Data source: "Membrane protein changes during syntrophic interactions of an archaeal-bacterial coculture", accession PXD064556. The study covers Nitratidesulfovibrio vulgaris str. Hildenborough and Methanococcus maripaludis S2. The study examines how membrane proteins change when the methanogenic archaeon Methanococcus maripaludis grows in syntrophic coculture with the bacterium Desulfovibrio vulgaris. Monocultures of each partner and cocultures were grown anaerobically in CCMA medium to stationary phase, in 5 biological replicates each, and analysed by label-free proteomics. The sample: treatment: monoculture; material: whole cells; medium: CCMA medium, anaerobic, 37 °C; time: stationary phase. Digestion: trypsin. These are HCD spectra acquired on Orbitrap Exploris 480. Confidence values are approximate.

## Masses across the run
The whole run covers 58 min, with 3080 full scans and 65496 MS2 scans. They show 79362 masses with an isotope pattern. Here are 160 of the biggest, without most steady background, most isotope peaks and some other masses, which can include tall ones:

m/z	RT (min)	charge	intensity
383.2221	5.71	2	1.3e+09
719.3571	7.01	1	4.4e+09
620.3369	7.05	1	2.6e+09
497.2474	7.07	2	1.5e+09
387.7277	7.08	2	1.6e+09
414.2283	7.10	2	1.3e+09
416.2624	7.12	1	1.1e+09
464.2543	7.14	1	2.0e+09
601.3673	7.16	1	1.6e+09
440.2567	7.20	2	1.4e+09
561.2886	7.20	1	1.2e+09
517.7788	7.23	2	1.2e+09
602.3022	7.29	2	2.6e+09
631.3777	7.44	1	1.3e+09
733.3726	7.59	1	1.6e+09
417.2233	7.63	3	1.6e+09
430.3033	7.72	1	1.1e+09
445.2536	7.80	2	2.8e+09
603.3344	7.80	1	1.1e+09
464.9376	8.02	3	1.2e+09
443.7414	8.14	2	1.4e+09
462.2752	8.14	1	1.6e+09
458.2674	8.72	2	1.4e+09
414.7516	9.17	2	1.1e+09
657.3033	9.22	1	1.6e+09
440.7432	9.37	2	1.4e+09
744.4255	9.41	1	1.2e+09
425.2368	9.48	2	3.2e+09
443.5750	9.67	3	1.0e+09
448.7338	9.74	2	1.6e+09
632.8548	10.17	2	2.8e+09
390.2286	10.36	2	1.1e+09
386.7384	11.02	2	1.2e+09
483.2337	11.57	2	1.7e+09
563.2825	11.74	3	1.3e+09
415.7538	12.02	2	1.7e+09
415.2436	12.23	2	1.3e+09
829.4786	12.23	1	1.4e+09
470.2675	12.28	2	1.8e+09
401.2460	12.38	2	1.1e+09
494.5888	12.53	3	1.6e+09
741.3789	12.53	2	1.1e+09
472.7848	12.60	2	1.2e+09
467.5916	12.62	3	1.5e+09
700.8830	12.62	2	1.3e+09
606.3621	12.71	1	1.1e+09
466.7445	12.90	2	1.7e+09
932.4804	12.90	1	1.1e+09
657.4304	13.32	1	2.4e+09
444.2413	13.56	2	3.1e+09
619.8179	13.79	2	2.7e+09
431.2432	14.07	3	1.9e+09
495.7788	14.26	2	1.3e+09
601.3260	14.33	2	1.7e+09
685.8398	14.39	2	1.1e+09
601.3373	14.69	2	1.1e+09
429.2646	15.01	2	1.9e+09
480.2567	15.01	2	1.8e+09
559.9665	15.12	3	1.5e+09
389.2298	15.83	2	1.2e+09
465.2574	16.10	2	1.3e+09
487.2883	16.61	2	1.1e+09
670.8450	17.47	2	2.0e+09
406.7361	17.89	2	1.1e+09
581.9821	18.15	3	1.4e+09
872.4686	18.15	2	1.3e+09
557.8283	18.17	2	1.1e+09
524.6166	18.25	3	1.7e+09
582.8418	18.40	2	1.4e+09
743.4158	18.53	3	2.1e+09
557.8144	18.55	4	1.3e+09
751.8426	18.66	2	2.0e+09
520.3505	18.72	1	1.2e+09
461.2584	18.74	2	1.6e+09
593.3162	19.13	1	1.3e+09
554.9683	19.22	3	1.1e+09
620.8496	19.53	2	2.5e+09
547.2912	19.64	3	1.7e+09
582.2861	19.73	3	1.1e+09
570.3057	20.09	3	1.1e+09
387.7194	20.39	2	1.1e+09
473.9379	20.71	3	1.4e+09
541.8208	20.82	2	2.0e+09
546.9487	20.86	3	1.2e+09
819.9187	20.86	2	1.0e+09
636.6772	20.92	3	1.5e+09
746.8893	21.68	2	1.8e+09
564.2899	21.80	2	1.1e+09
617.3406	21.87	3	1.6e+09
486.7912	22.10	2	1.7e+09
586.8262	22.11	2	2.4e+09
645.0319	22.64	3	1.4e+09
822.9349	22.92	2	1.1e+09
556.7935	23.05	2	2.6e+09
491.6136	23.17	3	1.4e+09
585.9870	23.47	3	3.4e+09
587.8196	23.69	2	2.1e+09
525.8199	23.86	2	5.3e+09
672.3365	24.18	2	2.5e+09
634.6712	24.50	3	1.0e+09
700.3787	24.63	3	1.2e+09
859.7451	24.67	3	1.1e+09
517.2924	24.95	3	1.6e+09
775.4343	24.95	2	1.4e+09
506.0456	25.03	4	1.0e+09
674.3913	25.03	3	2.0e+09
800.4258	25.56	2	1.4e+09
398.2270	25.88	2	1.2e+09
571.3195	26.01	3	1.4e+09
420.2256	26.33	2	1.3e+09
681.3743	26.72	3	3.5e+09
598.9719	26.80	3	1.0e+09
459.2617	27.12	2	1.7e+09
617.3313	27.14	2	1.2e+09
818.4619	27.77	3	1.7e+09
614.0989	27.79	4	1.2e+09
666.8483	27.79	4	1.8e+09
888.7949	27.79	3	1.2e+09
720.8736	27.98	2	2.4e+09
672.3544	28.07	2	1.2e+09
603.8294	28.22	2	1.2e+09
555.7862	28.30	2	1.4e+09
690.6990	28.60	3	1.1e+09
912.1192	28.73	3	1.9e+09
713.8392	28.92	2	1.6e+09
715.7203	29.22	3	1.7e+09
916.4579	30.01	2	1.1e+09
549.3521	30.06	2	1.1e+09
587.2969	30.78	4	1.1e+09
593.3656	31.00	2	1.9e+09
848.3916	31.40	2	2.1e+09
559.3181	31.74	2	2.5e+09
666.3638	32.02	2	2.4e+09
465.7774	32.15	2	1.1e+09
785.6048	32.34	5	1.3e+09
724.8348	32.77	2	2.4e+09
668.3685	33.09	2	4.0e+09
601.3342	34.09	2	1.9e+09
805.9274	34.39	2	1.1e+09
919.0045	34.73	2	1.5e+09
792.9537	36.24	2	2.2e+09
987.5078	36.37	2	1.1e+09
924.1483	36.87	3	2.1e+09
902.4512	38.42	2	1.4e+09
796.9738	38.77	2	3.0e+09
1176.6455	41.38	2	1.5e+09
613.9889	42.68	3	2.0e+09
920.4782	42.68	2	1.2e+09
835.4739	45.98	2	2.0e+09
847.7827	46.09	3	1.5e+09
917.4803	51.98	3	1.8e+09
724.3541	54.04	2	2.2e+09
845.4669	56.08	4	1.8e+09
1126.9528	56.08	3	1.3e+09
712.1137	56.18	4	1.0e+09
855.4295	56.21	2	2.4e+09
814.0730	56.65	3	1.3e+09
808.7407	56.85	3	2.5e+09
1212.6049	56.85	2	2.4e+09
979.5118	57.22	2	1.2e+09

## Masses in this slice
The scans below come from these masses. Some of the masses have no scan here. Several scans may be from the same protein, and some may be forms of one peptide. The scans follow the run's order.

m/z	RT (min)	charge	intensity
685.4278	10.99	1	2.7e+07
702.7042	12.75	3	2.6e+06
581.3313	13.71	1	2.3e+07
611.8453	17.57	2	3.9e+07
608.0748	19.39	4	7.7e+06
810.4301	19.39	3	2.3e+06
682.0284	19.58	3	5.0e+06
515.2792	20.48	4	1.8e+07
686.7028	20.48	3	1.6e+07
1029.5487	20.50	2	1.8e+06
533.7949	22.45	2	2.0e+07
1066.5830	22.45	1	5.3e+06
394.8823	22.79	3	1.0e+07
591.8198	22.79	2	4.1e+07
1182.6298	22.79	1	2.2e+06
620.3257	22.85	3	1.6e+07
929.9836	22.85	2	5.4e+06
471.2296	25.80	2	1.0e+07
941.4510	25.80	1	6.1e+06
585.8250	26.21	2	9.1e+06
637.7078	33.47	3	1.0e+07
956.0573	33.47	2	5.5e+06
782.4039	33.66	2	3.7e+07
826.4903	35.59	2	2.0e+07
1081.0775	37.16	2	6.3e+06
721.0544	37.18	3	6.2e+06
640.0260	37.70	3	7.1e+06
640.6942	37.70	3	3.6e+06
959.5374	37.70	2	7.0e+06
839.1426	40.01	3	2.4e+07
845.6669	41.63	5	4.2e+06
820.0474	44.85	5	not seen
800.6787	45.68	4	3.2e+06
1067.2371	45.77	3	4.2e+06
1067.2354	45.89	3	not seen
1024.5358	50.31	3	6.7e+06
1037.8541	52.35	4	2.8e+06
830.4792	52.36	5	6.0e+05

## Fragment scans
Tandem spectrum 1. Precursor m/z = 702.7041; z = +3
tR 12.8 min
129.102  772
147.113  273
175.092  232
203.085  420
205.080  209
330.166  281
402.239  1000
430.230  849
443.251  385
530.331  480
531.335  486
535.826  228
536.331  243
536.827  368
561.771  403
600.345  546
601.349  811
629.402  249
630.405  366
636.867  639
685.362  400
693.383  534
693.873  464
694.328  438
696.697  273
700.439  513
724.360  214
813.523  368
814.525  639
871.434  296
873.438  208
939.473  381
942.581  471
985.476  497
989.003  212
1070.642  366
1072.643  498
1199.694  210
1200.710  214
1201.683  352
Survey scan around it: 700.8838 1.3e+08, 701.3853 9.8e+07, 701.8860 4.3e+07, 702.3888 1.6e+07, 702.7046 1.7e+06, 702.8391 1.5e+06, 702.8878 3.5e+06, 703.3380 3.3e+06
Candidates:
* KVATSFTVVTGHEAGDKTEK with an M+1 precursor (60%)
Fragment matches: 129.102 = y1-H2O; 147.113 = y1; 330.166 = y6-H2O++; 696.697 = p-NH3+++; 939.473 = y18++; 989.003 = y19++

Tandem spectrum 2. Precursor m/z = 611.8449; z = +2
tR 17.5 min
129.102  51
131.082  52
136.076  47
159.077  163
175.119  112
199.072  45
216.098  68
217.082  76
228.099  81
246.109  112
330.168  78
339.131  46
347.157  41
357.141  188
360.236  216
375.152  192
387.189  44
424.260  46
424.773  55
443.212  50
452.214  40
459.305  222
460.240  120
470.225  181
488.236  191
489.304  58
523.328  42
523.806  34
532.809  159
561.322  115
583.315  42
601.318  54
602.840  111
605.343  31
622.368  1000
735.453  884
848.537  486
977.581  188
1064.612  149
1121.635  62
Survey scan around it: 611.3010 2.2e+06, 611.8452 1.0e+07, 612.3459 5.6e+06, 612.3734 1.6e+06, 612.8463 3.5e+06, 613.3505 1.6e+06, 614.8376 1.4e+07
Candidates:
* TGSELIYVGKR (99%)
Fragment matches: 131.082 = a2; 136.076 = imm. Y; 159.077 = b2; 175.119 = y1; 199.072 = int(SE-H2O); 217.082 = int(SE); 228.099 = b3-H2O; 246.109 = b3; 330.168 = int(SEL); 347.157 = a4; 357.141 = b4-H2O; 360.236 = y3; 375.152 = b4; 387.189 = int(GSEL); 424.773 = y7++; 459.305 = y4; 460.240 = a5; 470.225 = b5-H2O; 488.236 = b5; 523.806 = y9-H2O++; 532.809 = y9++; 561.322 = y10++; 583.315 = b6-H2O; 601.318 = b6; 602.840 = p-H2O++; 605.343 = y5-NH3; 622.368 = y5; 735.453 = y6; 848.537 = y7; 977.581 = y8; 1064.612 = y9; 1121.635 = y10

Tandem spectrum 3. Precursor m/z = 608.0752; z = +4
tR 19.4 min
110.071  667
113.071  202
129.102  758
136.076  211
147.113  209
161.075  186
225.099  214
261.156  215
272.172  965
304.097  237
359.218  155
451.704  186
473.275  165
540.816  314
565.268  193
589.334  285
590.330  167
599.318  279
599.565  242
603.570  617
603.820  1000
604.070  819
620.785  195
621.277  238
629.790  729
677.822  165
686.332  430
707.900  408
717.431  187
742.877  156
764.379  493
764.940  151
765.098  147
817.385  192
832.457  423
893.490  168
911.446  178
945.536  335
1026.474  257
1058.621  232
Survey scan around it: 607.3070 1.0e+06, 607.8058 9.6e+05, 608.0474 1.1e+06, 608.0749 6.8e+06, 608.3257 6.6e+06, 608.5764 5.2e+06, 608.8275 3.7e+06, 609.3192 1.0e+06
Candidates:
* HSYKQEEINEILIDKAKENK (99%)
Fragment matches: 110.071 = imm. H; 129.102 = y1-H2O; 136.076 = imm. Y; 147.113 = y1; 225.099 = b2; 261.156 = y2; 359.218 = y6++; 451.704 = b7++; 473.275 = y8++; 565.268 = b9++; 589.334 = y5; 603.570 = p-H2O++++; 603.820 = p-NH3++++; 604.070 = p-NH3++++ 13C; 620.785 = b10-H2O++; 621.277 = b10-NH3++; 629.790 = b10++; 677.822 = b11-NH3++; 686.332 = b11++; 707.900 = y12++; 717.431 = y6; 742.877 = b12++; 832.457 = y7; 893.490 = y15++; 945.536 = y8; 1058.621 = y9
Looks chimeric with: GMDFGSSGVTEK, charge 2, m/z 607.77; its peaks: 304.097 = b3; 764.379 = y8; 911.446 = y9; 1026.474 = y10

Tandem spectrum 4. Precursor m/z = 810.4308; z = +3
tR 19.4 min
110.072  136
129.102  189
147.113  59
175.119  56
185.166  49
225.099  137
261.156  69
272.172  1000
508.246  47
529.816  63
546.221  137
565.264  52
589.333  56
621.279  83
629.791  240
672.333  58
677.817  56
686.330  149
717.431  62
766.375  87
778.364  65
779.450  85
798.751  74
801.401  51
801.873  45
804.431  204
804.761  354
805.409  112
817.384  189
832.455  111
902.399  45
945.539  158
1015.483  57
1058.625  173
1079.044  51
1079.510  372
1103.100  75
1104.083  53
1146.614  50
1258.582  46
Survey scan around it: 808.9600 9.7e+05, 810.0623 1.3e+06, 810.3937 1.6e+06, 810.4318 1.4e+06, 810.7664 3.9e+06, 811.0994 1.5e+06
The same neutral mass as scan 3, at another charge and at about the same time. The peaks in common include that scan's b11++, y1, y2, y5, y6, y7, y8 and y9.
Candidates:
* HSYKQEEINEILIDKAKENK (99%)
Fragment matches: 110.072 = imm. H; 129.102 = y1-H2O; 147.113 = y1; 225.099 = b2; 261.156 = y2; 508.246 = b8++; 529.816 = y9++; 565.264 = b9++; 589.333 = y5; 621.279 = b10-NH3++; 629.791 = b10++; 677.817 = b11-NH3++; 686.330 = b11++; 717.431 = y6; 804.431 = p-H2O+++; 804.761 = p-NH3+++; 832.455 = y7; 902.399 = b7; 945.539 = y8; 1015.483 = b8; 1058.625 = y9; 1103.100 = y18++; 1146.614 = y19++; 1258.582 = b10

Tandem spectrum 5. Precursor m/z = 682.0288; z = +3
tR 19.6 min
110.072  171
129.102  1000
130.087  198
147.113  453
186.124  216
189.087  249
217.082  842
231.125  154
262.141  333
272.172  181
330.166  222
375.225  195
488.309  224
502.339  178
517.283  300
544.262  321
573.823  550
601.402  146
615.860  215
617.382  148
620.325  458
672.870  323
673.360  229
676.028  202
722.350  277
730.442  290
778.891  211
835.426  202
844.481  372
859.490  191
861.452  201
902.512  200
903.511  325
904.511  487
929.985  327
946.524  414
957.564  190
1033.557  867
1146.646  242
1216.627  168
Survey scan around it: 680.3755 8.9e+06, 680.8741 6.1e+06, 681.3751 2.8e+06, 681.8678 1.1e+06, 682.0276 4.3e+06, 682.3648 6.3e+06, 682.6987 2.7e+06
Candidates:
* GKHSYKQEEINEILIDK (99%)
Fragment matches: 110.072 = imm. H; 129.102 = y1-H2O; 130.087 = y1-NH3; 147.113 = y1; 186.124 = b2; 262.141 = y2; 375.225 = y3; 488.309 = y4; 544.262 = b9++; 620.325 = y15+++; 676.028 = p-H2O+++; 722.350 = b12++; 730.442 = y6; 778.891 = b13++; 835.426 = b14++; 844.481 = y7; 861.452 = y14++; 929.985 = y15++; 957.564 = y8

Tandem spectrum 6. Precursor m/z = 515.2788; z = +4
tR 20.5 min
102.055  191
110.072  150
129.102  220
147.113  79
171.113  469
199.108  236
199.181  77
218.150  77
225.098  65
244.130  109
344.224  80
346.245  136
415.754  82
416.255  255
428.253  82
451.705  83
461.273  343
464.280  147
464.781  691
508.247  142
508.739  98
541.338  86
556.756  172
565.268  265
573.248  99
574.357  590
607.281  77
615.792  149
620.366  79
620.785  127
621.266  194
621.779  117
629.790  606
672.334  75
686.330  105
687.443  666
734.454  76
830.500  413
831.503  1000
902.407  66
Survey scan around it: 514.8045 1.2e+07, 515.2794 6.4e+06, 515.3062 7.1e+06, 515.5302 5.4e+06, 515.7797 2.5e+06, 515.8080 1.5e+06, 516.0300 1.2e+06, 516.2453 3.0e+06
Compared with scan 4, the neutral mass is about 371.18 Da lighter. Recurring here: that scan's b2, b7, b8++, b9++, b10++, b11++ and y1. Shifted by that mass: scan 4's y5 to 218.150 (y2 here), y6 to 346.245 (y3 here), y7 to 461.273 (y4 here), y8 to 574.357 (y5 here), y9 to 687.443 (y6 here).
Candidates:
* HSYKQEEINEILIDKAK (99%)
Fragment matches: 102.055 = imm. E; 110.072 = imm. H; 129.102 = y1-H2O; 147.113 = y1; 218.150 = y2; 225.098 = b2; 244.130 = int(DK); 344.224 = y6++; 346.245 = y3; 428.253 = int(IDKA); 451.705 = b7++; 461.273 = y4; 508.247 = b8++; 556.756 = b9-NH3++; 565.268 = b9++; 574.357 = y5; 620.785 = b10-H2O++; 629.790 = b10++; 686.330 = b11++; 687.443 = y6; 902.407 = b7

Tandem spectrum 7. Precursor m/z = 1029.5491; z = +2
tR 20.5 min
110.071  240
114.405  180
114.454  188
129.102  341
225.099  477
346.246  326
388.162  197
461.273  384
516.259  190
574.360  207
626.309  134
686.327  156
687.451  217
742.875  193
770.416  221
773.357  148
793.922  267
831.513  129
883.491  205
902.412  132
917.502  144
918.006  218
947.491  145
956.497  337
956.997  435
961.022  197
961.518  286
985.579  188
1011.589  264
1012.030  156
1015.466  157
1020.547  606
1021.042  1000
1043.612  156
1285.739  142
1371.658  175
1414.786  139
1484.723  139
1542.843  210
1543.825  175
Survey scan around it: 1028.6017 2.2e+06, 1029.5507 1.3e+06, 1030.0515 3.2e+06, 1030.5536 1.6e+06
The same neutral mass as scan 6, in a different charge state and at about the same time. Shared peaks include that scan's b2, b7, b11++, y3, y4 and y5.
Candidates:
* HSYKQEEINEILIDKAK (99%)
Fragment matches: 110.071 = imm. H; 129.102 = y1-H2O; 225.099 = b2; 346.246 = y3; 388.162 = b3; 461.273 = y4; 516.259 = b4; 574.360 = y5; 626.309 = b5-H2O; 686.327 = b11++; 742.875 = b12++; 773.357 = b6; 902.412 = b7; 917.502 = y15++; 918.006 = y15++ 13C; 947.491 = b16-H2O++; 956.497 = b16++; 956.997 = b16++ 13C; 961.022 = y16++; 961.518 = y16++ 13C; 1020.547 = p-H2O++; 1021.042 = p-NH3++; 1043.612 = y9; 1285.739 = y11; 1371.658 = b11; 1414.786 = y12; 1542.843 = y13

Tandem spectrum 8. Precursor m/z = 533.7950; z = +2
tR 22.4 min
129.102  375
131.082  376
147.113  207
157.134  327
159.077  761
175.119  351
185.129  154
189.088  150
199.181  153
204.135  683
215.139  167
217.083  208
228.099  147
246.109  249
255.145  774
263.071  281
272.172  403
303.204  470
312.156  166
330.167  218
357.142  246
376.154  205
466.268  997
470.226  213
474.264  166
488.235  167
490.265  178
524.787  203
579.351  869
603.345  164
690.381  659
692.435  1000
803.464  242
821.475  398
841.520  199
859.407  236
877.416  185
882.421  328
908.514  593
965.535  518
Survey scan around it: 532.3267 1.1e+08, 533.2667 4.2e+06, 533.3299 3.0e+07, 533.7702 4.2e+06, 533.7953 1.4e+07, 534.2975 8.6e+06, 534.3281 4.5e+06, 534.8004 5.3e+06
Against scan 2, the neutral mass is about 156.10 Da lighter. The peaks in common include scan 2's b2, b3 and b5. Shifted by that mass: scan 2's y3 to 204.135 (y2 here), y4 to 303.204 (y3 here), y5 to 466.268 (y4 here), y6 to 579.351 (y5 here), y7 to 692.435 (y6 here).
Candidates:
* TGSELIYVGK (99%)
Fragment matches: 129.102 = y1-H2O; 131.082 = a2; 147.113 = y1; 159.077 = b2; 189.088 = int(SE-CO); 204.135 = y2; 217.083 = int(SE); 228.099 = b3-H2O; 246.109 = b3; 303.204 = y3; 312.156 = int(SEL-H2O); 330.167 = int(SEL); 357.142 = b4-H2O; 466.268 = y4; 470.226 = b5-H2O; 474.264 = y9-H2O++; 488.235 = b5; 524.787 = p-H2O++; 579.351 = y5; 692.435 = y6; 803.464 = y7-H2O; 821.475 = y7; 908.514 = y8; 965.535 = y9

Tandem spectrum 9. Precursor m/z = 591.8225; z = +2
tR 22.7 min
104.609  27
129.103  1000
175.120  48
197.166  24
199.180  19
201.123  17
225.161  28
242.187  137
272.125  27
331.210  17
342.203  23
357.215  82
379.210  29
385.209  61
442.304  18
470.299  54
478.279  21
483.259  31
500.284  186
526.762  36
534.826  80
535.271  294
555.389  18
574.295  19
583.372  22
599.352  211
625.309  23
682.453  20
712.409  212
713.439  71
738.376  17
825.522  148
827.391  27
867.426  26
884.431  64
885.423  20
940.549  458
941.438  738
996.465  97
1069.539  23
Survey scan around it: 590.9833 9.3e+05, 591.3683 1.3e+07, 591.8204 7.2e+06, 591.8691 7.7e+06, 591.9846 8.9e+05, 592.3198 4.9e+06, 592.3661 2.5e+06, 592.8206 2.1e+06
Candidates:
* LKGGDSFVFGR (99%)
Fragment matches: 175.120 = y1; 225.161 = b2-NH3; 242.187 = b2; 379.210 = y3; 478.279 = y4; 526.762 = y10-NH3++; 535.271 = y10++; 827.391 = y7; 884.431 = y8; 941.438 = y9; 1069.539 = y10
Looks chimeric with: LKDLIVPVER, charge 2, m/z 591.37; its peaks: 357.215 = b3; 470.299 = b4; 500.284 = y4; 599.352 = y5; 682.453 = b6; 825.522 = y7; 940.549 = y8

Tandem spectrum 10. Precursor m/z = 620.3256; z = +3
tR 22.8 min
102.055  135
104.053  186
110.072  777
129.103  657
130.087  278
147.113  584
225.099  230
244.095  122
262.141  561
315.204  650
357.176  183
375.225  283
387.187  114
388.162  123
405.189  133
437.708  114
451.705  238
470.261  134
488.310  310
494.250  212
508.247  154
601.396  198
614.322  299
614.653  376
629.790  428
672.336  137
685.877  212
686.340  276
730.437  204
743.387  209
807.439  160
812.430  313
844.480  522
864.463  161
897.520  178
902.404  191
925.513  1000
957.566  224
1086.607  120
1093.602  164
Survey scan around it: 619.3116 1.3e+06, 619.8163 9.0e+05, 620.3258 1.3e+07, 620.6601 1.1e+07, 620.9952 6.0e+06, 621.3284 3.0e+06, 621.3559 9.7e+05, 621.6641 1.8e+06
Relative to scan 5, this peptide measures about 185.11 Da lighter. The peaks in common include scan 5's y1, y2, y3, y4, y6, y7 and y8. Moved by the same mass, divided by the ion's charge: scan 5's b9++ to 451.705 (b7++ here), b12++ to 629.790 (b10++ here), b13++ to 686.340 (b11++ here).
Candidates:
* HSYKQEEINEILIDK (99%)
Fragment matches: 102.055 = imm. E; 110.072 = imm. H; 129.103 = y1-H2O; 130.087 = y1-NH3; 147.113 = y1; 225.099 = b2; 244.095 = int(NE); 262.141 = y2; 357.176 = int(EIN); 375.225 = y3; 387.187 = b6++; 388.162 = b3; 451.705 = b7++; 470.261 = int(INEI); 488.310 = y4; 508.247 = b8++; 601.396 = y5; 614.322 = p-H2O+++; 614.653 = p-NH3+++; 629.790 = b10++; 686.340 = b11++; 730.437 = y6; 844.480 = y7; 902.404 = b7; 957.566 = y8; 1086.607 = y9

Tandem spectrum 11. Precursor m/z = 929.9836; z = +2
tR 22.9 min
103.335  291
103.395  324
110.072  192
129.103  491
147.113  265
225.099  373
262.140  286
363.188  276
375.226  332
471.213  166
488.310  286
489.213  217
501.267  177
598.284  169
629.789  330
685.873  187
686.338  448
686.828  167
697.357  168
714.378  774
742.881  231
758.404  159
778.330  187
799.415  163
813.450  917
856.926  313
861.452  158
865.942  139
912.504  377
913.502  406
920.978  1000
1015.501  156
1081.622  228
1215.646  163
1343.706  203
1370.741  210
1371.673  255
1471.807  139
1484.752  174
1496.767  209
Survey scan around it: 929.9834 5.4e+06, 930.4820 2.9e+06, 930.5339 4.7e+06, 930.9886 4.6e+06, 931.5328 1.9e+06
The same neutral mass as scan 10, in a different charge state and at about the same time. Shared peaks include scan 10's b2, b10++, b11++, y1, y2, y3 and y4.
Candidates:
* HSYKQEEINEILIDK (99%)
Fragment matches: 110.072 = imm. H; 129.103 = y1-H2O; 147.113 = y1; 225.099 = b2; 262.140 = y2; 375.226 = y3; 488.310 = y4; 629.789 = b10++; 686.338 = b11++; 742.881 = b12++; 799.415 = b13++; 856.926 = b14++; 861.452 = y14++; 920.978 = p-H2O++; 1015.501 = b8; 1215.646 = y10; 1343.706 = y11; 1371.673 = b11; 1471.807 = y12; 1484.752 = b12

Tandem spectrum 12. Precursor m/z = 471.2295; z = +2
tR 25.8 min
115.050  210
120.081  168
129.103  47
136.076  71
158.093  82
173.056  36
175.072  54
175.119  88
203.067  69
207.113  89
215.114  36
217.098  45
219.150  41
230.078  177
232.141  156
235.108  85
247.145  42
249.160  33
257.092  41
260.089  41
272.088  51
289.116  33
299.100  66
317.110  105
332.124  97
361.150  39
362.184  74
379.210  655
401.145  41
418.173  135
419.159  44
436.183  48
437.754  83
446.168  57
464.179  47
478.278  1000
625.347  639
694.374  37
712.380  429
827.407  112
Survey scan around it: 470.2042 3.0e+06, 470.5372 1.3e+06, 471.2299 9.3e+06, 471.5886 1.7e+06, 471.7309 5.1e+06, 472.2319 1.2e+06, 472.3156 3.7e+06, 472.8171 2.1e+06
Against scan 9, the neutral mass is about 241.19 Da lighter. The peaks in common include that scan's y1, y3, y4 and y7.
Candidates:
* GGDSFVFGR (99%)
Fragment matches: 115.050 = b2; 120.081 = imm. F; 158.093 = y1-NH3; 173.056 = int(GD); 175.072 = int(DS-CO); 175.119 = y1; 203.067 = int(DS); 207.113 = int(SF-CO); 215.114 = y2-NH3; 217.098 = int(SF-H2O); 219.150 = int(FV-CO); 230.078 = b3; 232.141 = y2; 235.108 = int(SF); 247.145 = int(FV); 260.089 = int(GDS); 289.116 = a4; 299.100 = b4-H2O; 317.110 = b4; 362.184 = y3-NH3; 379.210 = y3; 436.183 = a5; 446.168 = b5-H2O; 464.179 = b5; 478.278 = y4; 625.347 = y5; 694.374 = y6-H2O; 712.380 = y6; 827.407 = y7

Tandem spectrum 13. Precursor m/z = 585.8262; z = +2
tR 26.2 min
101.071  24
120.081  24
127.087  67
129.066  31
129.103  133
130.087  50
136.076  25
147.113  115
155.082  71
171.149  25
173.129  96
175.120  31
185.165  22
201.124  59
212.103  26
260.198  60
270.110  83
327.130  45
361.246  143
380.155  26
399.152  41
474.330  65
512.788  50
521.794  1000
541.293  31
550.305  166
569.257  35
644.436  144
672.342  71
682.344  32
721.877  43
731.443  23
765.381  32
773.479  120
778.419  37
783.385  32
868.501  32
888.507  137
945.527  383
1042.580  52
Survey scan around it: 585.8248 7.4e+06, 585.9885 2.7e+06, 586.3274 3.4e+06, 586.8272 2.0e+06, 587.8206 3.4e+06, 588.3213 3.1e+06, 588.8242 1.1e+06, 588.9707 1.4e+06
Candidates:
* AGPGDEGLITLK (99%)
Fragment matches: 101.071 = a2; 127.087 = int(GP-CO); 129.066 = b2; 129.103 = y1-H2O; 130.087 = y1-NH3; 147.113 = y1; 155.082 = int(GP); 212.103 = int(GPG); 260.198 = y2; 270.110 = int(PGD); 327.130 = int(GPGD); 361.246 = y3; 380.155 = b5-H2O; 399.152 = int(PGDE); 474.330 = y4; 512.788 = y10-H2O++; 521.794 = y10++; 550.305 = y11++; 569.257 = int(PGDEGL); 644.436 = y6; 773.479 = y7; 888.507 = y8; 945.527 = y9; 1042.580 = y10

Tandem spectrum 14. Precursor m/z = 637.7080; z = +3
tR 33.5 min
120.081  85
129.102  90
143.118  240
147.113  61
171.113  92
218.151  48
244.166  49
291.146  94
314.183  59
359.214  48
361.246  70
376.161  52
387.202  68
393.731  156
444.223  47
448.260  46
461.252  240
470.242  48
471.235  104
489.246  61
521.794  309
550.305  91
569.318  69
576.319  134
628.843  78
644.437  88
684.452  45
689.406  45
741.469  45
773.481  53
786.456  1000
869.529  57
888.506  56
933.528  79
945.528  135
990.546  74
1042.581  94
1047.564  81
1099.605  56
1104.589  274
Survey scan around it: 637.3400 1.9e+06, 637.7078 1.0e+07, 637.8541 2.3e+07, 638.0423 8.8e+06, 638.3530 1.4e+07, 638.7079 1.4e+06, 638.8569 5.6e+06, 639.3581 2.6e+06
Compared with scan 13, this peptide measures about 740.46 Da heavier. Recurring here: scan 13's y3, y6, y7, y8, y9, y10, y10++ and y11++. Moved by the same mass: that scan's b2 to 869.529 (b9 here).
Candidates:
* MKVILVGAGPGDEGLITLK (99%)
Fragment matches: 129.102 = y1-H2O; 147.113 = y1; 359.214 = b3; 361.246 = y3; 521.794 = y10++; 550.305 = y11++; 644.437 = y6; 684.452 = b6; 741.469 = b7; 773.481 = y7; 869.529 = b9; 888.506 = y8; 945.528 = y9; 1042.581 = y10; 1099.605 = y11
Looks chimeric with: GLGGGFPIGAMVAK, charge 2, m/z 637.85; its peaks: 171.113 = b2; 218.151 = y2; 448.260 = y4; 489.246 = b6; 576.319 = y6; 689.406 = y7; 786.456 = y8; 933.528 = y9; 990.546 = y10; 1047.564 = y11; 1104.589 = y12

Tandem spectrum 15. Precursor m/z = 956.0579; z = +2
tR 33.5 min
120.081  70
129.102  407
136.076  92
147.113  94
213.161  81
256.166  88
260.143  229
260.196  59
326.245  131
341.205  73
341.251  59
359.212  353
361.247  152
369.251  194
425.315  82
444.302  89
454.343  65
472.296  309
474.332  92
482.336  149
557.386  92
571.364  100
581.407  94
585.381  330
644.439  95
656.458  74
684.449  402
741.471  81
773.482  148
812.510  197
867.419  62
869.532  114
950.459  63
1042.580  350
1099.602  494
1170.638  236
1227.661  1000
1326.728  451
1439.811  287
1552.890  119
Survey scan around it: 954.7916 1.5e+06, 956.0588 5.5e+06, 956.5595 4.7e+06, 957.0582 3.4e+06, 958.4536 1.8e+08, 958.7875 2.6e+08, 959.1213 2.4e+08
Same neutral mass as scan 14, at another charge and at about the same time. The peaks in common include that scan's b7, b9, y1, y3, y6, y7, y10 and y11.
Candidates:
* MKVILVGAGPGDEGLITLK (99%)
Fragment matches: 129.102 = y1-H2O; 147.113 = y1; 213.161 = int(VI); 260.143 = b2; 260.196 = y2; 326.245 = int(VIL); 341.205 = b3-H2O; 359.212 = b3; 361.247 = y3; 425.315 = int(VILV); 444.302 = a4; 454.343 = int(KVIL); 472.296 = b4; 474.332 = y4; 557.386 = a5; 585.381 = b5; 644.439 = y6; 656.458 = a6; 684.449 = b6; 741.471 = b7; 773.482 = y7; 812.510 = b8; 869.532 = b9; 1042.580 = y10; 1099.602 = y11; 1170.638 = y12; 1227.661 = y13; 1326.728 = y14; 1439.811 = y15; 1552.890 = y16

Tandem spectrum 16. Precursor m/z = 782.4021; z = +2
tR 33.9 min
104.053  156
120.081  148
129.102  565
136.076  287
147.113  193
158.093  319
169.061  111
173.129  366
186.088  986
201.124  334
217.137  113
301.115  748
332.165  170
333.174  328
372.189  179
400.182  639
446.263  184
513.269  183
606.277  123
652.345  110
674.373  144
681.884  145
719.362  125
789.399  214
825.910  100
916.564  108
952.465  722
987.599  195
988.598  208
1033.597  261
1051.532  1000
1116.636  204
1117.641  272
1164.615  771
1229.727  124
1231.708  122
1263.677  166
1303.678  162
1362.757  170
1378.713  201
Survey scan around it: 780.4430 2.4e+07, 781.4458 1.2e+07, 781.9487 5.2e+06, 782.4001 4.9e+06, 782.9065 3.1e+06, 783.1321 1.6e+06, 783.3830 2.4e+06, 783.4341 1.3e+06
Candidates:
* NADVIVYDDLIGEK (99%)
Fragment matches: 129.102 = y1-H2O; 136.076 = imm. Y; 147.113 = y1; 158.093 = a2; 169.061 = b2-NH3; 186.088 = b2; 301.115 = b3; 333.174 = y3; 372.189 = a4; 400.182 = b4; 446.263 = y4; 513.269 = b5; 674.373 = y6; 789.399 = y7; 952.465 = y8; 1051.532 = y9; 1164.615 = y10; 1263.677 = y11; 1378.713 = y12

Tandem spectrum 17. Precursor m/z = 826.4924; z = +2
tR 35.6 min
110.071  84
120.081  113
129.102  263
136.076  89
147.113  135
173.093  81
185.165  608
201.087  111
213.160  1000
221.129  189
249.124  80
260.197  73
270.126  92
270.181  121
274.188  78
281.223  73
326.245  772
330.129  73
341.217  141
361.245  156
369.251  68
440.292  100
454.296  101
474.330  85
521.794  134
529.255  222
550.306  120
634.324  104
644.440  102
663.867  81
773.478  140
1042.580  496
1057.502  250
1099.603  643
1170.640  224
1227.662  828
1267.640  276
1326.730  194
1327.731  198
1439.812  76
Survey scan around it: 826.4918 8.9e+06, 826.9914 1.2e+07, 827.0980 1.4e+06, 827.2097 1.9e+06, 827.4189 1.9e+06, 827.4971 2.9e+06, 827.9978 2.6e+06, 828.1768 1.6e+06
Against scan 15, this peptide measures about 259.13 Da lighter. Recurring here: scan 15's y6, y7, y10, y11, y12, y13, y14 and y15. Moved by the same mass: that scan's b4 to 213.160 (b2 here), b5 to 326.245 (b3 here).
Candidates:
* VILVGAGPGDEGLITLK (99%)
Fragment matches: 129.102 = y1-H2O; 147.113 = y1; 185.165 = a2; 213.160 = b2; 260.197 = y2; 270.181 = int(LVG); 326.245 = b3; 341.217 = int(LVGA); 361.245 = y3; 474.330 = y4; 521.794 = y10++; 550.306 = y11++; 644.440 = y6; 663.867 = y14++; 773.478 = y7; 1042.580 = y10; 1099.603 = y11; 1170.640 = y12; 1227.662 = y13; 1326.730 = y14; 1327.731 = y14 13C; 1439.812 = y15

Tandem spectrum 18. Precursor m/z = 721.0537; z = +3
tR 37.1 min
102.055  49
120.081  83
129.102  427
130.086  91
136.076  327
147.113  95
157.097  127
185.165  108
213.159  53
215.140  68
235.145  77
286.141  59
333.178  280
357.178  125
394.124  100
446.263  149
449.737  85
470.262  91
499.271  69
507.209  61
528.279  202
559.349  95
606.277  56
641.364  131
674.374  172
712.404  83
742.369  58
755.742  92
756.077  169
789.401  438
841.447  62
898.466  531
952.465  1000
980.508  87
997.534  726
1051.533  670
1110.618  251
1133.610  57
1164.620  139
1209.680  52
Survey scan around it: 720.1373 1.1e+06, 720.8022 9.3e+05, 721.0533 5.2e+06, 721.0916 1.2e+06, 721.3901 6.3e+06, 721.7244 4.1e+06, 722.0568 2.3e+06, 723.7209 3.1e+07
Relative to scan 16, the neutral mass is about 597.35 Da heavier. Recurring here: that scan's y1, y3, y4, y6, y7, y8, y9 and y10. Shifted by that mass: scan 16's b3 to 898.466 (b9 here), b4 to 997.534 (b10 here), b5 to 1110.618 (b11 here).
Candidates:
* GVEAIKNADVIVYDDLIGEK (99%)
Fragment matches: 102.055 = imm. E; 129.102 = a2; 130.086 = y1-NH3; 136.076 = imm. Y; 147.113 = y1; 157.097 = b2; 185.165 = int(VI-CO); 213.159 = int(VI); 286.141 = b3; 333.178 = y3; 357.178 = b4; 394.124 = int(YDD); 446.263 = y4; 449.737 = b9++; 470.262 = b5; 499.271 = b10++; 507.209 = int(YDDL); 559.349 = y5; 674.374 = y6; 712.404 = b7; 789.401 = y7; 898.466 = b9; 952.465 = y8; 980.508 = b10-NH3; 997.534 = b10; 1051.533 = y9; 1110.618 = b11; 1164.620 = y10; 1209.680 = b12

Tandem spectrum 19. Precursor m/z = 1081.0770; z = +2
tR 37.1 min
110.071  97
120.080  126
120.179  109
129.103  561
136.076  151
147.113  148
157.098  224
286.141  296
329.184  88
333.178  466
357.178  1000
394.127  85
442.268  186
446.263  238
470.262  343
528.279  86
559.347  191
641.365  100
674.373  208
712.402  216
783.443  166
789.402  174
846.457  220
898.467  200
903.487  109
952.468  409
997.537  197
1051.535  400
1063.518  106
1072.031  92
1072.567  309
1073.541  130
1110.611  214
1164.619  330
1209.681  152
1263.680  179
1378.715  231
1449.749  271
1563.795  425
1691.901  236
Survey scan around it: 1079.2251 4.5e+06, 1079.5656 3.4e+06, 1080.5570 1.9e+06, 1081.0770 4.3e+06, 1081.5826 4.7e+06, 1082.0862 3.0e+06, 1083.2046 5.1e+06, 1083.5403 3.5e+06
The same neutral mass as scan 18, at another charge and at about the same time. The peaks in common include that scan's y3, y4, y5, y6, y7, y8, y9 and y10.
Candidates:
* GVEAIKNADVIVYDDLIGEK (99%)
Fragment matches: 129.103 = a2; 136.076 = imm. Y; 147.113 = y1; 157.098 = b2; 286.141 = b3; 329.184 = a4; 333.178 = y3; 357.178 = b4; 394.127 = int(YDD); 442.268 = a5; 446.263 = y4; 470.262 = b5; 559.347 = y5; 674.373 = y6; 712.402 = b7; 783.443 = b8; 789.402 = y7; 898.467 = b9; 952.468 = y8; 997.537 = b10; 1051.535 = y9; 1072.567 = p-NH3++; 1110.611 = b11; 1164.619 = y10; 1209.681 = b12; 1263.680 = y11; 1378.715 = y12; 1449.749 = y13; 1563.795 = y14; 1691.901 = y15

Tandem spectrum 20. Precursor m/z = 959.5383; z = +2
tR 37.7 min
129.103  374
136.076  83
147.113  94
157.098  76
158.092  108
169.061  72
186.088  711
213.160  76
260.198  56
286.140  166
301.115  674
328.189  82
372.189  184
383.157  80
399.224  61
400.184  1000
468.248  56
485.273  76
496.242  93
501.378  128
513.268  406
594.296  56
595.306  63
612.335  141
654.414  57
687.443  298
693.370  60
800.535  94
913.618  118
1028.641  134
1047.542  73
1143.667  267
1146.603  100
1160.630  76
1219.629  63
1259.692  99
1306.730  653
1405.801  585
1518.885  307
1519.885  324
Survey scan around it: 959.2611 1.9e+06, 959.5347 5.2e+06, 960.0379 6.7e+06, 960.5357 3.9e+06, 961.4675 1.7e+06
Against scan 16, the neutral mass is about 354.27 Da heavier. Shared peaks include that scan's b2, b3, b4, b5 and y1. Moved by the same mass: scan 16's y3 to 687.443 (y6 here), y6 to 1028.641 (y9 here), y7 to 1143.667 (y10 here), y8 to 1306.730 (y11 here), y9 to 1405.801 (y12 here).
Candidates:
* NADVIVYDDLIGEKLLK (99%)
Fragment matches: 129.103 = y1-H2O; 136.076 = imm. Y; 147.113 = y1; 158.092 = a2; 169.061 = b2-NH3; 186.088 = b2; 213.160 = int(VI); 260.198 = y2; 286.140 = int(ADV); 301.115 = b3; 328.189 = int(DVI); 372.189 = a4; 383.157 = b4-NH3; 399.224 = int(ADVI); 400.184 = b4; 485.273 = a5; 496.242 = b5-NH3; 501.378 = y4; 513.268 = b5; 595.306 = b6-NH3; 612.335 = b6; 687.443 = y6; 913.618 = y8; 1028.641 = y9; 1143.667 = y10; 1306.730 = y11; 1405.801 = y12; 1518.885 = y13; 1519.885 = y13 13C

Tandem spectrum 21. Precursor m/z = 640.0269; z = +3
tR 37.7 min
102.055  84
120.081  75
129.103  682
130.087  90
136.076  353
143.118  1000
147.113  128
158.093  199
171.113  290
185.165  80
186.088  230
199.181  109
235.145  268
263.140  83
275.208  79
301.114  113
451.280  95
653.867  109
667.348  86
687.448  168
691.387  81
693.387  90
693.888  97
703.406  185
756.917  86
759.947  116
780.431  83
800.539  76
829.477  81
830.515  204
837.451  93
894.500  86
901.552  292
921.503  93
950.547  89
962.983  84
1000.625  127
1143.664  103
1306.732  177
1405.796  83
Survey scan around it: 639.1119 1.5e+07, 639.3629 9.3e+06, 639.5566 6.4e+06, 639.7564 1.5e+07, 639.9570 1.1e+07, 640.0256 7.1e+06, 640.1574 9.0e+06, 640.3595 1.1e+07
Same neutral mass as scan 20, at another charge and at about the same time. Recurring here: scan 20's b2, b3, y1, y6, y10, y11 and y12.
Candidates:
* NADVIVYDDLIGEKLLK (99%)
Fragment matches: 102.055 = imm. E; 129.103 = y1-H2O; 130.087 = y1-NH3; 136.076 = imm. Y; 147.113 = y1; 158.093 = a2; 186.088 = b2; 301.114 = b3; 653.867 = y11++; 687.448 = y6; 703.406 = y12++; 759.947 = y13++; 1143.664 = y10; 1306.732 = y11; 1405.796 = y12

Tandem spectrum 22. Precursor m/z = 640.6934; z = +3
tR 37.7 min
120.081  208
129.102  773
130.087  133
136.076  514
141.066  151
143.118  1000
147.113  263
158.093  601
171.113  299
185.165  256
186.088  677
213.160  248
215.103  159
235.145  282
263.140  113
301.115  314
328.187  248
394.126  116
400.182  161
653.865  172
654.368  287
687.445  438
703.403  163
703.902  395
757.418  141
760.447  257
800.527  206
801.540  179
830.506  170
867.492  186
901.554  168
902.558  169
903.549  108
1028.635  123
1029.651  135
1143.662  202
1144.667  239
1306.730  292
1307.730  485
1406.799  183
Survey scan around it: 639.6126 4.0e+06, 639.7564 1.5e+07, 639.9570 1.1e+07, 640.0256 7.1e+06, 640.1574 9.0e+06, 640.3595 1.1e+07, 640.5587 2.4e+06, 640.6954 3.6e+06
Candidates:
* NADVIVYDDLIGEKLLK with an M+2 precursor (99%)
Fragment matches: 129.102 = y1-H2O; 130.087 = y1-NH3; 136.076 = imm. Y; 147.113 = y1; 158.093 = a2; 186.088 = b2; 301.115 = b3; 328.187 = int(DVI); 394.126 = int(YDD); 400.182 = b4; 653.865 = y11++; 654.368 = y11++ 13C; 687.445 = y6; 703.403 = y12++; 703.902 = y12++ 13C; 800.527 = y7; 1028.635 = y9; 1143.662 = y10; 1144.667 = y10 13C; 1306.730 = y11; 1307.730 = y11 13C

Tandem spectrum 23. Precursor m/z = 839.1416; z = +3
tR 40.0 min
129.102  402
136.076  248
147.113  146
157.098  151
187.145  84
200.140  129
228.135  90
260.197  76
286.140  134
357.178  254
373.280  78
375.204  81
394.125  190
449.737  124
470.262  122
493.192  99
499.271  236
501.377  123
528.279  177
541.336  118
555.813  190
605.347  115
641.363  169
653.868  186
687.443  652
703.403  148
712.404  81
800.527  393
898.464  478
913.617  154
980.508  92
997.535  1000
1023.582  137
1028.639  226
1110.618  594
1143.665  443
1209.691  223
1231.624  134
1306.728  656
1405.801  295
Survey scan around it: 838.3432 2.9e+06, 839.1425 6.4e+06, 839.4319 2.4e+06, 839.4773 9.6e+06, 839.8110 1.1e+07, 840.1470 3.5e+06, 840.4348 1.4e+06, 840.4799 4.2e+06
Against scan 19, the neutral mass is about 354.26 Da heavier. The peaks in common include that scan's b4, b5, b7, b9, b10, b11, b12 and y1. Shifted by that mass: scan 19's y3 to 687.443 (y6 here), y4 to 800.527 (y7 here), y5 to 913.617 (y8 here), y6 to 1028.639 (y9 here), y7 to 1143.665 (y10 here).
Candidates:
* GVEAIKNADVIVYDDLIGEKLLK (99%)
Fragment matches: 129.102 = a2; 136.076 = imm. Y; 147.113 = y1; 157.098 = b2; 187.145 = y3++; 260.197 = y2; 286.140 = b3; 357.178 = b4; 373.280 = y3; 394.125 = int(YDD); 449.737 = b9++; 470.262 = b5; 493.192 = int(VYDD); 499.271 = b10++; 501.377 = y4; 555.813 = b11++; 605.347 = b12++; 653.868 = y11++; 687.443 = y6; 703.403 = y12++; 712.404 = b7; 800.527 = y7; 898.464 = b9; 913.617 = y8; 980.508 = b10-NH3; 997.535 = b10; 1023.582 = y18++; 1028.639 = y9; 1110.618 = b11; 1143.665 = y10; 1209.691 = b12; 1306.728 = y11; 1405.801 = y12

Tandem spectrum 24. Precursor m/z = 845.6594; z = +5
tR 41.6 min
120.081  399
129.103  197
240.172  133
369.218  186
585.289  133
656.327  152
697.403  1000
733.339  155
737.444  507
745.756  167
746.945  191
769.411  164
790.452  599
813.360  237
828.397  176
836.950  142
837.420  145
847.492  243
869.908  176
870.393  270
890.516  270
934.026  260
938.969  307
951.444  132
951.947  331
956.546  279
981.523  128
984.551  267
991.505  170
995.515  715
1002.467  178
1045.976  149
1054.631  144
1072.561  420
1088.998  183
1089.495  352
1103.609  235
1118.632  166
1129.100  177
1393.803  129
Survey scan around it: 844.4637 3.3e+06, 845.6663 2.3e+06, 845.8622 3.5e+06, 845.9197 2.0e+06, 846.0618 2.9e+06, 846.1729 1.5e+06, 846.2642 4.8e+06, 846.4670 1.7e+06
Candidates:
* GGEEVLALKKEGIEYEMIPGITSSISVPEIFGIPVTHRK (90%)
Fragment matches: 120.081 = imm. F; 129.103 = y1-H2O; 585.289 = b6; 656.327 = b7; 697.403 = y12++; 737.444 = y6; 745.756 = y21+++; 746.945 = y13++; 769.411 = b8; 790.452 = y14++; 890.516 = y16++; 934.026 = y17++; 938.969 = b17++; 984.551 = y18++; 995.515 = b18++; 1054.631 = y9; 1072.561 = b20++; 1129.100 = b21++; 1393.803 = y12

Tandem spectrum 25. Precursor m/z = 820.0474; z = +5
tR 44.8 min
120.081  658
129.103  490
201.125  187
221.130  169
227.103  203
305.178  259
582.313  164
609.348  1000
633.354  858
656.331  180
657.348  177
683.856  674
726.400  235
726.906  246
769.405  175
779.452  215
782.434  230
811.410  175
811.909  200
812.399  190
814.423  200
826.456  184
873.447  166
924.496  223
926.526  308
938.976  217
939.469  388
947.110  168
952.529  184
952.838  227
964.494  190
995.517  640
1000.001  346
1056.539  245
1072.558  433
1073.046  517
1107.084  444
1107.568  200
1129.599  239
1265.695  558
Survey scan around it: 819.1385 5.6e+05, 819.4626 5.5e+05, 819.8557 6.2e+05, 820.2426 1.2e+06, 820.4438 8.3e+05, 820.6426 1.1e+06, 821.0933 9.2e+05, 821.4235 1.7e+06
Relative to scan 24, the neutral mass is about 128.06 Da lighter. Recurring here: scan 24's b7, b8, b17++, b18++ and b20++.
Candidates:
* GGEEVLALKKEGIEYEMIPGITSSISVPEIFGIPVTHR (90%)
Fragment matches: 120.081 = imm. F; 201.125 = int(SI); 227.103 = int(PE); 305.178 = y5++; 609.348 = y5; 633.354 = y11++; 656.331 = b7; 726.400 = y13++; 726.906 = y13++ 13C; 769.405 = b8; 779.452 = y7; 826.456 = y15++; 873.447 = b16++; 926.526 = y8; 938.976 = b17++; 995.517 = b18++; 1072.558 = b20++; 1265.695 = y11

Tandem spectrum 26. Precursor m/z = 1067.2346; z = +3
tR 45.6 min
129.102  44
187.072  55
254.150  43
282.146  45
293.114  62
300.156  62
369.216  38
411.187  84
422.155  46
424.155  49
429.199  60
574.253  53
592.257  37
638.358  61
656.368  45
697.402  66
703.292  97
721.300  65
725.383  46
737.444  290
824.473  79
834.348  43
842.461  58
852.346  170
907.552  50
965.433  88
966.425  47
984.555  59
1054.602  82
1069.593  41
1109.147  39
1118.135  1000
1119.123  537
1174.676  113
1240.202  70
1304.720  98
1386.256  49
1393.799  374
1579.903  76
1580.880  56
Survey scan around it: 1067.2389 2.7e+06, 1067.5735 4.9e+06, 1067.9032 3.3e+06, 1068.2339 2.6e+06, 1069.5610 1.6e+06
Against scan 24, the neutral mass is about 1024.58 Da lighter. Recurring here: that scan's y6, y12, y12++ and y18++.
Candidates:
* EGIEYEMIPGITSSISVPEIFGIPVTHRK (99%)
Fragment matches: 129.102 = y1-H2O; 187.072 = b2; 282.146 = b3-H2O; 293.114 = int(EY); 300.156 = b3; 369.216 = int(PGIT); 411.187 = b4-H2O; 422.155 = int(EYE); 424.155 = int(YEM); 429.199 = b4; 574.253 = b5-H2O; 592.257 = b5; 697.402 = y12++; 703.292 = b6-H2O; 721.300 = b6; 737.444 = y6; 852.346 = b7; 907.552 = y8; 965.433 = b8; 984.555 = y18++; 1118.135 = y21++; 1174.676 = y22++; 1240.202 = y23++; 1304.720 = y24++; 1386.256 = y25++; 1393.799 = y12; 1579.903 = y14

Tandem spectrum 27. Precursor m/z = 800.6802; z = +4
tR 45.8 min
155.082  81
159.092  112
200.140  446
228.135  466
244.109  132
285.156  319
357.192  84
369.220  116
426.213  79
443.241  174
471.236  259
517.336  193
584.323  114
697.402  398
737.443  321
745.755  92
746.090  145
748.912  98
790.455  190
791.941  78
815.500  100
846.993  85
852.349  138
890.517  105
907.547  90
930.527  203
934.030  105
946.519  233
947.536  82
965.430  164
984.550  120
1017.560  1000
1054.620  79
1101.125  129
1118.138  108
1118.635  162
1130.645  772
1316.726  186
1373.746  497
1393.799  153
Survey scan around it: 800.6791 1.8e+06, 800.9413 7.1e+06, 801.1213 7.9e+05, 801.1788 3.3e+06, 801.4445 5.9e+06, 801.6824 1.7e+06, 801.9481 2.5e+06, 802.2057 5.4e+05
Same neutral mass as scan 26, in a different charge state and at about the same time. Recurring here: scan 26's b7, b8, y6, y8, y12, y12++, y18++ and y21++.
Candidates:
* EGIEYEMIPGITSSISVPEIFGIPVTHRK (90%)
Fragment matches: 369.220 = y6++; 697.402 = y12++; 737.443 = y6; 745.755 = y21+++; 746.090 = y21+++ 13C; 790.455 = y14++; 846.993 = y15++; 852.349 = b7; 890.517 = y16++; 907.547 = y8; 934.030 = y17++; 965.430 = b8; 984.550 = y18++; 1054.620 = y9; 1118.138 = y21++; 1118.635 = y21++ 13C; 1393.799 = y12

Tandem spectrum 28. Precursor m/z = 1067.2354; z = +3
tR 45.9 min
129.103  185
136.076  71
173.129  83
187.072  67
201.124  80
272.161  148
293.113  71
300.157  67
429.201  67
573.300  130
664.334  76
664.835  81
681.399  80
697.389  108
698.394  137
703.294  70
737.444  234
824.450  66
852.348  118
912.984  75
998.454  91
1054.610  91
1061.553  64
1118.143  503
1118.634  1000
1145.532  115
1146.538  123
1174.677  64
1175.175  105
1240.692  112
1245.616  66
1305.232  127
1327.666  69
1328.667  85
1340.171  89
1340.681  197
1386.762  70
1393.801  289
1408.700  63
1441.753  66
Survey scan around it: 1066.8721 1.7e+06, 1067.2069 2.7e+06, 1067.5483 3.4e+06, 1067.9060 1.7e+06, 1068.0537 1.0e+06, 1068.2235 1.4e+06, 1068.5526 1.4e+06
Same precursor as scan 26 and at about the same time. Recurring here: that scan's b2, b3, b4, b7, y6, y12, y21++ and y22++.
Candidates:
* EGIEYEMIPGITSSISVPEIFGIPVTHRK (90%)
Fragment matches: 129.103 = y1-H2O; 136.076 = imm. Y; 187.072 = b2; 272.161 = a3; 300.157 = b3; 429.201 = b4; 703.294 = b6-H2O; 737.444 = y6; 852.348 = b7; 1061.553 = p-NH3+++; 1118.143 = y21++; 1174.677 = y22++; 1175.175 = y22++ 13C; 1393.801 = y12; 1441.753 = y26-H2O++

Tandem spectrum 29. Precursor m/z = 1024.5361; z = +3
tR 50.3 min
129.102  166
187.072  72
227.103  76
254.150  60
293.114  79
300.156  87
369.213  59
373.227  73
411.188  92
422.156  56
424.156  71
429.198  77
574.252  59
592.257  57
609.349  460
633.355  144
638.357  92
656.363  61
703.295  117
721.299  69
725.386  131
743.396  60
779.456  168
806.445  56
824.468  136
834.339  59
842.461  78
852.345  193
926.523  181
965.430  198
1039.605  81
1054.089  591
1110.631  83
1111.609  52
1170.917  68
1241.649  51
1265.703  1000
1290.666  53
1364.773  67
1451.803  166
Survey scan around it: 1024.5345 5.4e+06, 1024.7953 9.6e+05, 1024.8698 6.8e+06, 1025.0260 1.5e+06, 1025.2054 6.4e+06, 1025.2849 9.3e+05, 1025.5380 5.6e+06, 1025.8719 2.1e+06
Compared with scan 26, this peptide measures about 128.10 Da lighter. Shared peaks include scan 26's b2, b3, b4, b5, b6, b7 and b8. Moved by the same mass, divided by the ion's charge: that scan's y6 to 609.349 (y5 here), y8 to 779.456 (y7 here), y12 to 1265.703 (y11 here), y12++ to 633.355 (y11++ here), y14 to 1451.803 (y13 here).
Candidates:
* EGIEYEMIPGITSSISVPEIFGIPVTHR (99%)
Fragment matches: 187.072 = b2; 227.103 = int(PE); 293.114 = int(EY); 300.156 = b3; 369.213 = int(PGIT); 411.188 = b4-H2O; 422.156 = int(EYE); 424.156 = int(YEM); 429.198 = b4; 574.252 = b5-H2O; 592.257 = b5; 609.349 = y5; 633.355 = y11++; 703.295 = b6-H2O; 721.299 = b6; 779.456 = y7; 834.339 = b7-H2O; 852.345 = b7; 926.523 = y8; 965.430 = b8; 1039.605 = y9; 1054.089 = y20++; 1110.631 = y21++; 1265.703 = y11; 1364.773 = y12; 1451.803 = y13

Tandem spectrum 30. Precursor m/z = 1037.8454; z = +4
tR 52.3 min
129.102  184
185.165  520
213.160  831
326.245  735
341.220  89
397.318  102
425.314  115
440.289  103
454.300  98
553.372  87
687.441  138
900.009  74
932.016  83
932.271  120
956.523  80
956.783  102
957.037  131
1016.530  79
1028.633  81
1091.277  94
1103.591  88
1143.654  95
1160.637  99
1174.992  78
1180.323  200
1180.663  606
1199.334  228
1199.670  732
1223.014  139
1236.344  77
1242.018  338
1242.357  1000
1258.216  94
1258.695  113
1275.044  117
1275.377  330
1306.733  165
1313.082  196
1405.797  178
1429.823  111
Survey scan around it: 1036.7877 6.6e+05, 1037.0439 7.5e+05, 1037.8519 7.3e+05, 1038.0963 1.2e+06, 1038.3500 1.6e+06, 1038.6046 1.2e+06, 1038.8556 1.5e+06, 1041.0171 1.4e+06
Relative to scan 23, this peptide measures about 1632.95 Da heavier. Shared peaks include scan 23's y6, y9, y10, y11 and y12.
Candidates:
* VILVGAGPGDEGLITLKGVEAIKNADVIVYDDLIGEKLLK (90%)
Fragment matches: 129.102 = y1-H2O; 185.165 = a2; 213.160 = b2; 326.245 = b3; 341.220 = int(LVGA); 397.318 = a4; 425.314 = b4; 553.372 = b6; 687.441 = y6; 1028.633 = y9; 1143.654 = y10; 1160.637 = b13-H2O; 1180.323 = y33+++; 1180.663 = y33+++ 13C; 1199.334 = y34+++; 1199.670 = y34+++ 13C; 1223.014 = y35+++; 1242.018 = y36+++; 1242.357 = y36+++ 13C; 1258.216 = y23++; 1275.044 = y37+++; 1275.377 = y37+++ 13C; 1306.733 = y11; 1405.797 = y12

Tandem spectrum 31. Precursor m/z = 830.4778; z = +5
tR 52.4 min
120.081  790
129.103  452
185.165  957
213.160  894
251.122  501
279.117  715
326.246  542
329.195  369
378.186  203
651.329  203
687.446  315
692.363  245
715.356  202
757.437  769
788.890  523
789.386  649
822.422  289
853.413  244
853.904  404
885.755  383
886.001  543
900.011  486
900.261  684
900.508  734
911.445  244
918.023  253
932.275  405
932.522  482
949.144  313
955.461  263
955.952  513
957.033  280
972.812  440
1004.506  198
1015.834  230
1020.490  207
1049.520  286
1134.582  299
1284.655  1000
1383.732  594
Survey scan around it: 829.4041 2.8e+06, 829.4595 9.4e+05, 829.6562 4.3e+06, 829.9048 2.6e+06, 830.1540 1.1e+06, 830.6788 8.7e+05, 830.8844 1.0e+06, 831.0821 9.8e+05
The same neutral mass as scan 30, in a different charge state and at about the same time. The peaks in common include that scan's b2, b3 and y6.
Candidates:
* VILVGAGPGDEGLITLKGVEAIKNADVIVYDDLIGEKLLK (60%)
Fragment matches: 129.103 = y1-H2O; 185.165 = a2; 213.160 = b2; 326.246 = b3; 687.446 = y6

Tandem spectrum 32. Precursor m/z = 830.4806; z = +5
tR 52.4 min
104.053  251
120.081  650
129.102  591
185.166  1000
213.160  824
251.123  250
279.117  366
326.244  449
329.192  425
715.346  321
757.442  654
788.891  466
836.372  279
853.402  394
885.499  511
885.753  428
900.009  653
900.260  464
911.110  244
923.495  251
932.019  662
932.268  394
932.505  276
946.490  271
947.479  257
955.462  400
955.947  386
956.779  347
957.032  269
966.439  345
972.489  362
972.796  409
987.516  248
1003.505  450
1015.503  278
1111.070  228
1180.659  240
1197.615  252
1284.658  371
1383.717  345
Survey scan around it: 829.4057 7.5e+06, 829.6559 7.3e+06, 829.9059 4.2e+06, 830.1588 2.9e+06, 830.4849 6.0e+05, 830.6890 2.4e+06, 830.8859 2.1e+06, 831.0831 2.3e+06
Candidates:
* VILVGAGPGDEGLITLKGVEAIKNADVIVYDDLIGEKLLK (60%)
Fragment matches: 129.102 = y1-H2O; 185.166 = a2; 213.160 = b2; 326.244 = b3

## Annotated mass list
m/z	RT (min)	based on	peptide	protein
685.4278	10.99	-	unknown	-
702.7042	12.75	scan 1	KVATSFTVVTGHEAGDKTEK with an M+1 precursor (uncertain)	cobA, if the peptide is right
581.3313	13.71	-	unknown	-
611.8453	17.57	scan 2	TGSELIYVGKR	cobA
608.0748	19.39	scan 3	HSYKQEEINEILIDKAKENK	cobA
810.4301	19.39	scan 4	HSYKQEEINEILIDKAKENK	cobA
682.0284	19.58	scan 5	GKHSYKQEEINEILIDK	cobA
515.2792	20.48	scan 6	HSYKQEEINEILIDKAK	cobA
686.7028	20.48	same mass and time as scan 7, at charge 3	HSYKQEEINEILIDKAK	cobA
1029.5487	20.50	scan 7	HSYKQEEINEILIDKAK	cobA
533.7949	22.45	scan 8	TGSELIYVGK	cobA
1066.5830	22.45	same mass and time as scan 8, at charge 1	TGSELIYVGK	cobA
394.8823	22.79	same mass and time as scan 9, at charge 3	LKGGDSFVFGR	cobA
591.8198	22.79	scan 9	LKGGDSFVFGR	cobA
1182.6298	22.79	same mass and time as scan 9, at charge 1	LKGGDSFVFGR	cobA
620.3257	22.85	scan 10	HSYKQEEINEILIDK	cobA
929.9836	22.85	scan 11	HSYKQEEINEILIDK	cobA
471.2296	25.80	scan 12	GGDSFVFGR	cobA
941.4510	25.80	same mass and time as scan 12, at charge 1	GGDSFVFGR	cobA
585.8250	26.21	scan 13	AGPGDEGLITLK	cobA
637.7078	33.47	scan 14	MKVILVGAGPGDEGLITLK	cobA
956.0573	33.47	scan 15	MKVILVGAGPGDEGLITLK	cobA
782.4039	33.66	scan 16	NADVIVYDDLIGEK	cobA
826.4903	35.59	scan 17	VILVGAGPGDEGLITLK	cobA
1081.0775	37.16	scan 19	GVEAIKNADVIVYDDLIGEK	cobA
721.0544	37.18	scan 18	GVEAIKNADVIVYDDLIGEK	cobA
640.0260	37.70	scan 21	NADVIVYDDLIGEKLLK	cobA
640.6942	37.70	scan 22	NADVIVYDDLIGEKLLK with an M+2 precursor	cobA
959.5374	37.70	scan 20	NADVIVYDDLIGEKLLK	cobA
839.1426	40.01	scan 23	GVEAIKNADVIVYDDLIGEKLLK	cobA
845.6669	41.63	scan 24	GGEEVLALKKEGIEYEMIPGITSSISVPEIFGIPVTHRK	cobA
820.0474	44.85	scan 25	GGEEVLALKKEGIEYEMIPGITSSISVPEIFGIPVTHR	cobA
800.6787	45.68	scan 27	EGIEYEMIPGITSSISVPEIFGIPVTHRK	cobA
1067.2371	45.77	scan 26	EGIEYEMIPGITSSISVPEIFGIPVTHRK	cobA
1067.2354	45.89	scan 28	EGIEYEMIPGITSSISVPEIFGIPVTHRK	cobA
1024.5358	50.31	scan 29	EGIEYEMIPGITSSISVPEIFGIPVTHR	cobA
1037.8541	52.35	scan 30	VILVGAGPGDEGLITLKGVEAIKNADVIVYDDLIGEKLLK	cobA
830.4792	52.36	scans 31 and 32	VILVGAGPGDEGLITLKGVEAIKNADVIVYDDLIGEKLLK (uncertain)	cobA, if the peptide is right

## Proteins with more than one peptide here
- Scans 2, 3, 4, 5, 6, 7, 8, 9, 10, 11, 12, 13, 14, 15, 16, 17, 18, 19, 20, 21, 22, 23, 24, 25, 26, 27, 28, 29 and 30: 20 peptides of uroporphyrinogen-III C-methyltransferase (cobA, Q6LYM4). These scans cover residues 1-42, 46-56, 58-79 and 84-133 of its 239 residues. Scans 1, 31 and 32 may belong here too.